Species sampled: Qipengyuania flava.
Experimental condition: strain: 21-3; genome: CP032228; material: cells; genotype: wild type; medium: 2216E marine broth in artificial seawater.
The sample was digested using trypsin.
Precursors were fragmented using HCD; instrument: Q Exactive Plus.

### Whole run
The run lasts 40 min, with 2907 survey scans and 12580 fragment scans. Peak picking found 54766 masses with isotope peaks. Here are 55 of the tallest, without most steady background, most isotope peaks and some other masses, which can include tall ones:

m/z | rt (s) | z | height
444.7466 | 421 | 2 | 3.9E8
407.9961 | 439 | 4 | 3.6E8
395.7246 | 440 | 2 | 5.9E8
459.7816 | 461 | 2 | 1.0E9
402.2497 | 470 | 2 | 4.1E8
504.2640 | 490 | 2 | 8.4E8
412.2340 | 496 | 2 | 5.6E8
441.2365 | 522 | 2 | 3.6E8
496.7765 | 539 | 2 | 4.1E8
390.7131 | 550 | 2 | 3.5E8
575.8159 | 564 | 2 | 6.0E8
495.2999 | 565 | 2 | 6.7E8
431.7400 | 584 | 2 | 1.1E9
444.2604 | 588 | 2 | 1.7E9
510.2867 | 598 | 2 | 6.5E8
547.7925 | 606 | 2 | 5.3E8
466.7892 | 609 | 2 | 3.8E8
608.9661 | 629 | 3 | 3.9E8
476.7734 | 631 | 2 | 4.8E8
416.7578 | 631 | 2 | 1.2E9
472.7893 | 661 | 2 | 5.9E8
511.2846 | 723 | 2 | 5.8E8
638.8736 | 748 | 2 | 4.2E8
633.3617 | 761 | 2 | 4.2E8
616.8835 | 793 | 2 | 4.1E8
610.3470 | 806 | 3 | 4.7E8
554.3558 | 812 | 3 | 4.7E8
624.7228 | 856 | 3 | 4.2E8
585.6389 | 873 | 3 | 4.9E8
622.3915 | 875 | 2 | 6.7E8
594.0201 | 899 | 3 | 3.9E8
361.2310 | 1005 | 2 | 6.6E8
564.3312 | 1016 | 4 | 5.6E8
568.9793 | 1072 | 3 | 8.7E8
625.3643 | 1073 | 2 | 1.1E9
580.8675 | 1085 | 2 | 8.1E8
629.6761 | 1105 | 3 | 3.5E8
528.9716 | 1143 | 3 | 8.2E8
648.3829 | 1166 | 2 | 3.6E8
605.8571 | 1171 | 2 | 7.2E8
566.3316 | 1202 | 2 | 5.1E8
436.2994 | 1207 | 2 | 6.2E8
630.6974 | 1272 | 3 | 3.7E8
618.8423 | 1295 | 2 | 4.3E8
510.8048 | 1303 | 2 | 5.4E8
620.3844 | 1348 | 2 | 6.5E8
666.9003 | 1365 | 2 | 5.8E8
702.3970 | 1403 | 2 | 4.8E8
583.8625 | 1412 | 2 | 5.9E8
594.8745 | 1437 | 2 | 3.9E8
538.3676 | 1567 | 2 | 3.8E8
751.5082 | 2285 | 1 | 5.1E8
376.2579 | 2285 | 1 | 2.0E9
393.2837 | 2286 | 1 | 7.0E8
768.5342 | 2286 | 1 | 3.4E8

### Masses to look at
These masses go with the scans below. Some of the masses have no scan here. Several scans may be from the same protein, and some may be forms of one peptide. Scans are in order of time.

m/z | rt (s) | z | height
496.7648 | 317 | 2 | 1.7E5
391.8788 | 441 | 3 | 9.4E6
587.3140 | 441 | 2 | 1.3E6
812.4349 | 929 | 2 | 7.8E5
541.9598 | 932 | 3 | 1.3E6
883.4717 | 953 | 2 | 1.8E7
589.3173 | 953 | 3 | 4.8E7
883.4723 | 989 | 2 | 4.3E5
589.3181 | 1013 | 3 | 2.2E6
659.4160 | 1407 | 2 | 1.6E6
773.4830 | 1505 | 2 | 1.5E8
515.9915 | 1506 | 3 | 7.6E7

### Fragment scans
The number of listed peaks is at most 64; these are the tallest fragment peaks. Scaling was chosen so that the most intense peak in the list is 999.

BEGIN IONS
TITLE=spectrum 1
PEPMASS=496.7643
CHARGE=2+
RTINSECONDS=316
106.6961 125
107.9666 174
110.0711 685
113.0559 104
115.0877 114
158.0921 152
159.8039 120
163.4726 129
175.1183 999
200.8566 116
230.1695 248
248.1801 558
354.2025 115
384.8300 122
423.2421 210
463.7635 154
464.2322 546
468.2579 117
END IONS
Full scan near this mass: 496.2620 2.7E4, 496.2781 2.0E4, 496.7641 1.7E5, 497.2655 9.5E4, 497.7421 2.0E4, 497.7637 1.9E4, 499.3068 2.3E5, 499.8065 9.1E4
Best hit: not identified

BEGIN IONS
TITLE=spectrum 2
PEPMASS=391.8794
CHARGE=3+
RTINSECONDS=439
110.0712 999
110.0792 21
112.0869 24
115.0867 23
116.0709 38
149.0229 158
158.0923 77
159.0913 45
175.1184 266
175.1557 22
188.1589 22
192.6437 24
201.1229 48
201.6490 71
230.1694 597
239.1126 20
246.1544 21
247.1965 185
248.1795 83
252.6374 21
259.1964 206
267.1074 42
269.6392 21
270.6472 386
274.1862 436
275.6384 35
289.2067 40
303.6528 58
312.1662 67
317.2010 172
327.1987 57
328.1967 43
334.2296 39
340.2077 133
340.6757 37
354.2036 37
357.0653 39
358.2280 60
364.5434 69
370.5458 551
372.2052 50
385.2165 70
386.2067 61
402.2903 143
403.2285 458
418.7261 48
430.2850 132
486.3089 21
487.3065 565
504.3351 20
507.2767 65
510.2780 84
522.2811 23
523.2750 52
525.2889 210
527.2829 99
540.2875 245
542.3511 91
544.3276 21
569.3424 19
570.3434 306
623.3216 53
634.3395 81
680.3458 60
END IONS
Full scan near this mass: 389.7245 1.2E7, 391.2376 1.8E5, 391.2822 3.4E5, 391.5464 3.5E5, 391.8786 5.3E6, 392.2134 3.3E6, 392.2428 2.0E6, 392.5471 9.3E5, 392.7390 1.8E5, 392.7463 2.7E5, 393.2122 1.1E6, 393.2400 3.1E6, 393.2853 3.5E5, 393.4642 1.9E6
Best hit: [TMT6plex]-SIGM[Oxidation]HEVR
Reliability: near certain, 99%
From: Large ribosomal subunit protein bL9 (rplI, A0A222EVB7, Qipengyuania flava)
Fragment matches: 175.1184 y1 +R, 274.1862 y2 +V, 403.2285 y3 +E, 540.2875 y4 +H, 270.6472 y4(2+), 317.2010 b1 +[TMT6plex]-S, 430.2850 b2 +I, 487.3065 b3 +G, 634.3395 b4 +M[Oxidation], 386.2067 b5(2+) +H, 158.0923 y1-NH3, 385.2165 y3-H2O, 522.2811 y4-H2O, 623.3216 y5-CH4SO, 680.3458 y6-CH4SO, 570.3434 b4-CH4SO, 289.2067 a1, 402.2903 a2, 370.5458 precursor-CH4SO(3+), 239.1126 internal HE-CO, 267.1074 internal HE, 110.0712 H immonium, 112.0869 R-NH3 immonium, 230.1694 whole tag

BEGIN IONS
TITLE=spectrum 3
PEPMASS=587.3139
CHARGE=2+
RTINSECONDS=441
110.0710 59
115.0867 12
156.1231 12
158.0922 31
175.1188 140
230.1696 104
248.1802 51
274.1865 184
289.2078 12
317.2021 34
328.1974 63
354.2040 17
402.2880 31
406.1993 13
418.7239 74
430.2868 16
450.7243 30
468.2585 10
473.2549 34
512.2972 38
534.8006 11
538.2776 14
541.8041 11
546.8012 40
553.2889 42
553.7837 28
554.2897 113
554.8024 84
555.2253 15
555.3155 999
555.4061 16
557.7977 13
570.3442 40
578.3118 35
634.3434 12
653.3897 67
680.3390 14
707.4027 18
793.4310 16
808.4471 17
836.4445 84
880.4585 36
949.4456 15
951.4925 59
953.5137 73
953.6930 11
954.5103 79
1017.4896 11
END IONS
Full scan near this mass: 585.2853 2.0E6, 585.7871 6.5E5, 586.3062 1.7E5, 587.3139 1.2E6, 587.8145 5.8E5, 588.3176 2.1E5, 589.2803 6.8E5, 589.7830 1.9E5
Same neutral mass as scan 2, in a different charge state and at about the same time. The peaks in common include scan 2's b1, b2, b4, y1 and y2.
Best hit: [TMT6plex]-SIGM[Oxidation]HEVR
Reliability: near certain, 99%
From: Large ribosomal subunit protein bL9 (rplI, A0A222EVB7, Qipengyuania flava)
Fragment matches: 175.1188 y1 +R, 274.1865 y2 +V, 317.2021 b1 +[TMT6plex]-S, 430.2868 b2 +I, 634.3434 b4 +GM[Oxidation], 450.7243 b6(2+) +HE, 158.0922 y1-NH3, 793.4310 y7-CH4SO, 570.3442 b4-CH4SO, 707.4027 b5-CH4SO, 836.4445 b6-CH4SO, 289.2078 a1, 402.2880 a2, 555.3155 precursor-CH4SO(2+), 578.3118 precursor-H2O(2+), 110.0710 H immonium, 230.1696 whole tag

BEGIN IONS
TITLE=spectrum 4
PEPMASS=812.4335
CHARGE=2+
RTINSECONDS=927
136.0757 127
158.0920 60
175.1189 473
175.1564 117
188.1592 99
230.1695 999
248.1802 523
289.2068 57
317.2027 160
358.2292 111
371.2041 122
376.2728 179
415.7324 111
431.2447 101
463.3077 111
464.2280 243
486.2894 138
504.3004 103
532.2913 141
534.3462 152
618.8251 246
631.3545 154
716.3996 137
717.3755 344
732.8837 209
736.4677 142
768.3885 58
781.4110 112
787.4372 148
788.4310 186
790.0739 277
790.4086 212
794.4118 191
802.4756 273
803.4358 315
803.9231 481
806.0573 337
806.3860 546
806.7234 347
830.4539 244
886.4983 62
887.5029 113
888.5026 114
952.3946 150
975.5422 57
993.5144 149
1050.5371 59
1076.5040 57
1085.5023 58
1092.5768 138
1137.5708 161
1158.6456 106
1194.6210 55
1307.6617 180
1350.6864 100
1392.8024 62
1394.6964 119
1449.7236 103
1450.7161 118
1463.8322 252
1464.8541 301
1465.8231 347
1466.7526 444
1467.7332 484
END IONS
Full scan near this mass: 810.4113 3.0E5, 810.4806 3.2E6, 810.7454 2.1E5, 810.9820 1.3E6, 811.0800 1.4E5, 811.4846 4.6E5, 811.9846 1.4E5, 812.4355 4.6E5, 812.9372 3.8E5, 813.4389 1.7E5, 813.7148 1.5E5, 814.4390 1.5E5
Best hit: [TMT6plex]-SNTGQLYGSVNVR
Reliability: near certain, 99%
From: Large ribosomal subunit protein bL9 (rplI, A0A222EVB7, Qipengyuania flava)
Fragment matches: 175.1189 y1 +R, 631.3545 y6, 794.4118 y7 +Y, 1092.5768 y10 +GQL, 1307.6617 y12 +NT, 317.2027 b1 +[TMT6plex]-S, 431.2447 b2 +N, 532.2913 b3 +T, 717.3755 b5 +GQ, 830.4539 b6 +L, 993.5144 b7 +Y, 1050.5371 b8 +G, 1137.5708 b9 +S, 1350.6864 b11 +VN, 158.0920 y1-NH3, 371.2041 y3-NH3, 289.2068 a1, 504.3004 a3, 803.4358 precursor-H2O(2+), 803.9231 precursor-NH3(2+), 136.0757 Y immonium, 230.1695 whole tag

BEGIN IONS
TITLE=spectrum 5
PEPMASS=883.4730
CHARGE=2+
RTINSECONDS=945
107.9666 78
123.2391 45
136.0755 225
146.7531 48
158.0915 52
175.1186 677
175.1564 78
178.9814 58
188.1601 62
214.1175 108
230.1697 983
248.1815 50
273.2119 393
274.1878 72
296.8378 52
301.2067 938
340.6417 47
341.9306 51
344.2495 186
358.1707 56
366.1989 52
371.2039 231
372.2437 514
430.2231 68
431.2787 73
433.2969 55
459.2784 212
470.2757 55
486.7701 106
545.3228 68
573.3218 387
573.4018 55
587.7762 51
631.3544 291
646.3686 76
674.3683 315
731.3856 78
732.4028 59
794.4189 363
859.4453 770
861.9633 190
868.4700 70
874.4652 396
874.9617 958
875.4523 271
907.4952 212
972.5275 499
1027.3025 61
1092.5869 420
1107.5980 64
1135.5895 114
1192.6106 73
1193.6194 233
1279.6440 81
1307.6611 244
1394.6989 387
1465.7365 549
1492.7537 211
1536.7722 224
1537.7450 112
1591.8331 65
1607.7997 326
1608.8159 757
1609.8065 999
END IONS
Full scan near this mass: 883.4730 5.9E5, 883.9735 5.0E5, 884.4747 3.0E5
Relative to scan 4, this peptide measures about 142.08 Da heavier. Shared peaks include that scan's y1, y6, y7, y10 and y12. Moved by the same mass: scan 4's b1 to 459.2784 (b3 here), b2 to 573.3218 (b4 here), b3 to 674.3683 (b5 here), b5 to 859.4453 (b7 here), b6 to 972.5275 (b8 here).
Best hit: [TMT6plex]-AASNTGQLYGSVNVR
Reliability: near certain, 99%
From: Large ribosomal subunit protein bL9 (rplI, A0A222EVB7, Qipengyuania flava)
Fragment matches: 175.1186 y1 +R, 274.1878 y2 +V, 631.3544 y6, 794.4189 y7 +Y, 907.4952 y8 +L, 1092.5869 y10 +GQ, 1193.6194 y11 +T, 1307.6611 y12 +N, 1394.6989 y13 +S, 1465.7365 y14 +A, 301.2067 b1 +[TMT6plex]-A, 372.2437 b2 +A, 459.2784 b3 +S, 573.3218 b4 +N, 674.3683 b5 +T, 731.3856 b6 +G, 859.4453 b7 +Q, 972.5275 b8 +L, 1135.5895 b9 +Y, 1192.6106 b10 +G, 1279.6440 b11 +S, 1492.7537 b13 +VN, 1591.8331 b14 +V, 158.0915 y1-NH3, 371.2039 y3-NH3, 470.2757 y4-NH3, 273.2119 a1, 344.2495 a2, 431.2787 a3, 545.3228 a4, 646.3686 a5, 1107.5980 a9, 874.4652 precursor-H2O(2+), 874.9617 precursor-NH3(2+), 214.1175 internal VN, 358.1707 internal GSVN, 136.0755 Y immonium, 230.1697 whole tag

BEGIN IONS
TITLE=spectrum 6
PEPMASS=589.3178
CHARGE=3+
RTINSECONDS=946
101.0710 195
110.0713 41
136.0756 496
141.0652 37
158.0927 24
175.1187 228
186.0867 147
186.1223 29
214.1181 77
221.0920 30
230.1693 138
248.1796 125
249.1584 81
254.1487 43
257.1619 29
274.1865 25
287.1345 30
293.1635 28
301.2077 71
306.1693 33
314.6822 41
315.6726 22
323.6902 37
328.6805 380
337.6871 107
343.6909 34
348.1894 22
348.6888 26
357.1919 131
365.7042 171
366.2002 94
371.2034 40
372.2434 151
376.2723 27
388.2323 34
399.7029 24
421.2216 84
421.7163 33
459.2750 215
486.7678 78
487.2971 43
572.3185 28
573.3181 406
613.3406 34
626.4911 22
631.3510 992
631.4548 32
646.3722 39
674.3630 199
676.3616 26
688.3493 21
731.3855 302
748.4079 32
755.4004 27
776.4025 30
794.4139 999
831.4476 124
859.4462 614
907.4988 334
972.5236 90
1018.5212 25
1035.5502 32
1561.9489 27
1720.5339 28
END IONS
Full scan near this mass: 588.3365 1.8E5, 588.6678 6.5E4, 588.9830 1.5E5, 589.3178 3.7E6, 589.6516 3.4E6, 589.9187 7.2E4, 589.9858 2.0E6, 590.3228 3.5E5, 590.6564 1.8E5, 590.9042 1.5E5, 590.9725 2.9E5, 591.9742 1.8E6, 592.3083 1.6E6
The same neutral mass as scan 5, in a different charge state and at about the same time. Shared peaks include that scan's b6, b7, b8, y1, y2, y6, y7 and y8.
Best hit: [TMT6plex]-AASNTGQLYGSVNVR
Reliability: near certain, 99%
From: Large ribosomal subunit protein bL9 (rplI, A0A222EVB7, Qipengyuania flava)
Fragment matches: 175.1187 y1 +R, 274.1865 y2 +V, 388.2323 y3 +N, 487.2971 y4 +V, 631.3510 y6 +GS, 794.4139 y7 +Y, 907.4988 y8 +L, 1035.5502 y9 +Q, 301.2077 b1 +[TMT6plex]-A, 372.2434 b2 +A, 459.2750 b3 +S, 573.3181 b4 +N, 674.3630 b5 +T, 731.3855 b6 +G, 859.4462 b7 +Q, 972.5236 b8 +L, 158.0927 y1-NH3, 257.1619 y2-NH3, 371.2034 y3-NH3, 613.3406 y6-H2O, 776.4025 y7-H2O, 1018.5212 y9-NH3, 646.3722 a5, 831.4476 a7, 186.0867 internal GQ, 186.1223 internal VN-CO, 214.1181 internal VN, 221.0920 internal YG, 287.1345 internal TGQ, 101.0710 Q immonium, 136.0756 Y immonium, 230.1693 whole tag

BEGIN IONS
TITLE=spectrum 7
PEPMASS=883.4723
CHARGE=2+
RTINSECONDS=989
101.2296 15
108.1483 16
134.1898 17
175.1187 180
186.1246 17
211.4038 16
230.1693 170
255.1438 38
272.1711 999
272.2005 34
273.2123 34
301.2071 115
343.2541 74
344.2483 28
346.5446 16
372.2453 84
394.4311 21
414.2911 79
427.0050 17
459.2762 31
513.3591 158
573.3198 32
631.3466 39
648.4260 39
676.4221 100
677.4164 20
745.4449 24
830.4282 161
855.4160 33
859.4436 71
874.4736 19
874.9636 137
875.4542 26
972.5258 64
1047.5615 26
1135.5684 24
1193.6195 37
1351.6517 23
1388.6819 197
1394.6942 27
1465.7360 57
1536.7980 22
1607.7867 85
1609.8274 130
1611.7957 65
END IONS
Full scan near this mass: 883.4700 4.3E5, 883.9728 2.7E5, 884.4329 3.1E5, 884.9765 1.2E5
The same precursor as scan 5. Shared peaks include scan 5's b4, b7, b8, y1, y6, y11, y13 and y14.
Best hit: [TMT6plex]-AASNTGQLYGSVNVR
Reliability: near certain, 99%
From: Large ribosomal subunit protein bL9 (rplI, A0A222EVB7, Qipengyuania flava)
Fragment matches: 175.1187 y1 +R, 631.3466 y6, 1193.6195 y11, 1394.6942 y13 +SN, 1465.7360 y14 +A, 301.2071 b1 +[TMT6plex]-A, 372.2453 b2 +A, 459.2762 b3 +S, 573.3198 b4 +N, 859.4436 b7 +TGQ, 972.5258 b8 +L, 273.2123 a1, 344.2483 a2, 874.4736 precursor-H2O(2+), 874.9636 precursor-NH3(2+), 230.1693 whole tag

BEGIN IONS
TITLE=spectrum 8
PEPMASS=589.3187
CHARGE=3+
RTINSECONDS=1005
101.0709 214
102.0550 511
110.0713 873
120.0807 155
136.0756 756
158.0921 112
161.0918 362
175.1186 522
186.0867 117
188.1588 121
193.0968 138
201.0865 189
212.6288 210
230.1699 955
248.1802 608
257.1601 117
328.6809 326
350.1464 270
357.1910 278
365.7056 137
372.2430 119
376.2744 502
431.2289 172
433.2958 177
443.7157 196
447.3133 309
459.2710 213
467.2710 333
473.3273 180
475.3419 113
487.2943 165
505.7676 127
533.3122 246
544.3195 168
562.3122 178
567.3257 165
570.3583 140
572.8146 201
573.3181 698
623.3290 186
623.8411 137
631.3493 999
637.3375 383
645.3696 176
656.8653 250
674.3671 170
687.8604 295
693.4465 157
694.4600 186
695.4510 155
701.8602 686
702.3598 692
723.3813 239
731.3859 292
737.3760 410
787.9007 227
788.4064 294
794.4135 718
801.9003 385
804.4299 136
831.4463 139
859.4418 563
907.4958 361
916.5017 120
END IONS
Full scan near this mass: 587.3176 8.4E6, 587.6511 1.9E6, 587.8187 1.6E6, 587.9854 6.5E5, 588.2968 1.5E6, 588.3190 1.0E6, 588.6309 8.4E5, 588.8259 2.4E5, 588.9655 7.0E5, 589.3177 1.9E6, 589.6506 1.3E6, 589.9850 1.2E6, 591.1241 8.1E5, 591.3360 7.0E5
The same precursor as scan 6. Shared peaks include that scan's b5, b6, b7, y1, y4, y6, y7 and y8.
Best hit: [TMT6plex]-AASNTGQLYGSVNVR
Reliability: near certain, 99%
From: Large ribosomal subunit protein bL9 (rplI, A0A222EVB7, Qipengyuania flava)
Fragment matches: 175.1186 y1 +R, 487.2943 y4 +VNV, 631.3493 y6 +GS, 794.4135 y7 +Y, 907.4958 y8 +L, 372.2430 b2 +[TMT6plex]-AA, 459.2710 b3 +S, 573.3181 b4 +N, 674.3671 b5 +T, 731.3859 b6 +G, 859.4418 b7 +Q, 158.0921 y1-NH3, 257.1601 y2-NH3, 831.4463 a7, 101.0709 Q immonium, 136.0756 Y immonium, 230.1699 whole tag

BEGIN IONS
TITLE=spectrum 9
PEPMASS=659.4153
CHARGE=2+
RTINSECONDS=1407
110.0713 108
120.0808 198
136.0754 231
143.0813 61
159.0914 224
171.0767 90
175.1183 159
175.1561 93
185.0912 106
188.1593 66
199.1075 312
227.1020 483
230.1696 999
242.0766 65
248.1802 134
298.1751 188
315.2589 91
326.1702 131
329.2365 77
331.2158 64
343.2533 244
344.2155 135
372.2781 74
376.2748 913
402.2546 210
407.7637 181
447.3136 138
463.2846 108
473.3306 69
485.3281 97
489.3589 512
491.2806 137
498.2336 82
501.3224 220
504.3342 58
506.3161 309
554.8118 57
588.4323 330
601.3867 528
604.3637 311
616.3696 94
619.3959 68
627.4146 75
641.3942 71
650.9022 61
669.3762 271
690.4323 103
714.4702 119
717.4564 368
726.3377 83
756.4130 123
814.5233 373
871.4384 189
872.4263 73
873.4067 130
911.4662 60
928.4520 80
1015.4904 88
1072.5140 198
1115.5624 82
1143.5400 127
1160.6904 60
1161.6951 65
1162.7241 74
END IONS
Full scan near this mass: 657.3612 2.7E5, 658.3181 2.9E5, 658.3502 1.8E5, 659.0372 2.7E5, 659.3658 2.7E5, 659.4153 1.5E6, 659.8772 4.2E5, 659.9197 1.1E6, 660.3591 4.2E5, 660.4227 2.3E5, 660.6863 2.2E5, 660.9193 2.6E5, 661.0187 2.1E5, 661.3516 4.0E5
Best hit: [TMT6plex]-NFLLPQK[TMT6plex]
Reliability: near certain, 99%
From: Large ribosomal subunit protein bL9 (rplI, A0A222EVB7, Qipengyuania flava)
Fragment matches: 376.2748 y1 +K[TMT6plex], 504.3342 y2 +Q, 601.3867 y3 +P, 714.4702 y4 +L, 344.2155 b1 +[TMT6plex]-N, 491.2806 b2 +F, 604.3637 b3 +L, 463.2846 a2, 650.9022 precursor-NH3(2+), 120.0808 F immonium, 230.1696 whole tag

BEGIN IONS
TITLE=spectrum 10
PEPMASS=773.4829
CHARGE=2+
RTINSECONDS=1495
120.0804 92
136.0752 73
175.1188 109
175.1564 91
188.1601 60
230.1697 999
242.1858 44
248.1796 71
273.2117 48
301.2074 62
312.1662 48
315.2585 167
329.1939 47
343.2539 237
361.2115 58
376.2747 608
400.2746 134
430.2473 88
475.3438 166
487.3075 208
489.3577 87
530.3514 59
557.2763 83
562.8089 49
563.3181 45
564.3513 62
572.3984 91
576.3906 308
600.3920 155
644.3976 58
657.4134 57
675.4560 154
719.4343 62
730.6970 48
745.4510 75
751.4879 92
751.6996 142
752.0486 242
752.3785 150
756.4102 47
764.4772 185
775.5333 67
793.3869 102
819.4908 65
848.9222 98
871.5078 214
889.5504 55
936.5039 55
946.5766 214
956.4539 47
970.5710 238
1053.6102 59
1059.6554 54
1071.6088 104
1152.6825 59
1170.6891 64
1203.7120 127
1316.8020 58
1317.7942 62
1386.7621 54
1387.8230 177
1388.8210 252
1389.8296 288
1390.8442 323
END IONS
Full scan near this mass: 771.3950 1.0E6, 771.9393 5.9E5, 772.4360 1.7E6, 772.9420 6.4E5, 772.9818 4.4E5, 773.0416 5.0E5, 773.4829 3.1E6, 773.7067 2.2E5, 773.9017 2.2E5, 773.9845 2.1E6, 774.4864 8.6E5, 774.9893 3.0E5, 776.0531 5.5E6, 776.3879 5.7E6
Best hit: [TMT6plex]-LGSIGDVVTVK[TMT6plex]
Reliability: near certain, 99%
From: Large ribosomal subunit protein bL9 (rplI, A0A222EVB7, Qipengyuania flava)
Fragment matches: 376.2747 y1 +K[TMT6plex], 475.3438 y2 +V, 576.3906 y3 +T, 675.4560 y4 +V, 889.5504 y6 +DV, 946.5766 y7 +G, 1059.6554 y8 +I, 1203.7120 y10 +GS, 343.2539 b1 +[TMT6plex]-L, 400.2746 b2 +G, 487.3075 b3 +S, 600.3920 b4 +I, 657.4134 b5 +G, 871.5078 b7 +DV, 970.5710 b8 +V, 1170.6891 b10 +TV, 1053.6102 b9-H2O, 1152.6825 b10-H2O, 315.2585 a1, 572.3984 a4, 764.4772 precursor-H2O(2+), 230.1697 whole tag

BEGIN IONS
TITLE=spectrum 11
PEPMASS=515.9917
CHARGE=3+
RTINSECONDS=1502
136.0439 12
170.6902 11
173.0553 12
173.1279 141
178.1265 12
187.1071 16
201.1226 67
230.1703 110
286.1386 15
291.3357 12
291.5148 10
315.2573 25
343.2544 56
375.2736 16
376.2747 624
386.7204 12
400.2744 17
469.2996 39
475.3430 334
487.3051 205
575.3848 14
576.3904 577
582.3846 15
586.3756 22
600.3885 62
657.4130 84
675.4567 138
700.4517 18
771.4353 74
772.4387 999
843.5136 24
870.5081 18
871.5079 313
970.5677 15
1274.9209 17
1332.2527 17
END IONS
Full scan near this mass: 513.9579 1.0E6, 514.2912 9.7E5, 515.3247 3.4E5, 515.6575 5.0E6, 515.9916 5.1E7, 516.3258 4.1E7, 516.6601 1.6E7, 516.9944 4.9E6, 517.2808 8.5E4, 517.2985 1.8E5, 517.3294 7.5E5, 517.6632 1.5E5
The same neutral mass as scan 10, at another charge and at about the same time. The peaks in common include scan 10's b4, b5, b7, b8, y1, y2, y3 and y4.
Best hit: [TMT6plex]-LGSIGDVVTVK[TMT6plex]
Reliability: near certain, 99%
From: Large ribosomal subunit protein bL9 (rplI, A0A222EVB7, Qipengyuania flava)
Fragment matches: 376.2747 y1 +K[TMT6plex], 475.3430 y2 +V, 576.3904 y3 +T, 675.4567 y4 +V, 343.2544 b1 +[TMT6plex]-L, 400.2744 b2 +G, 487.3051 b3 +S, 600.3885 b4 +I, 657.4130 b5 +G, 772.4387 b6 +D, 871.5079 b7 +V, 970.5677 b8 +V, 469.2996 b3-H2O, 582.3846 b4-H2O, 315.2573 a1, 843.5136 a7, 173.0553 internal GD, 173.1279 internal SI-CO, 201.1226 internal SI, 286.1386 internal IGD, 230.1703 whole tag

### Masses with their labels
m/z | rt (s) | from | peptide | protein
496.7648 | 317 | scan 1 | unknown | -
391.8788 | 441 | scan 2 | [TMT6plex]-SIGM[Oxidation]HEVR | rplI
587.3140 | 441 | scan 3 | [TMT6plex]-SIGM[Oxidation]HEVR | rplI
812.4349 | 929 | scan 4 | [TMT6plex]-SNTGQLYGSVNVR | rplI
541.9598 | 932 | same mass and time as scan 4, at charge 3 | [TMT6plex]-SNTGQLYGSVNVR | rplI
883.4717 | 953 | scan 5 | [TMT6plex]-AASNTGQLYGSVNVR | rplI
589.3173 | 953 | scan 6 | [TMT6plex]-AASNTGQLYGSVNVR | rplI
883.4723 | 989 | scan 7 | [TMT6plex]-AASNTGQLYGSVNVR | rplI
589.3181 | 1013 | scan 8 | [TMT6plex]-AASNTGQLYGSVNVR | rplI
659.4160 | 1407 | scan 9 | [TMT6plex]-NFLLPQK[TMT6plex] | rplI
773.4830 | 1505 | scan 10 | [TMT6plex]-LGSIGDVVTVK[TMT6plex] | rplI
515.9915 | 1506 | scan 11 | [TMT6plex]-LGSIGDVVTVK[TMT6plex] | rplI

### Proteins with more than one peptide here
- Scans 2, 3, 4, 5, 6, 7, 8, 9, 10 and 11: 5 peptides of Large ribosomal subunit protein bL9 (rplI, A0A222EVB7, Qipengyuania flava). These scans cover residues 12-22, 28-34, 82-96 and 122-129 of its 211 residues.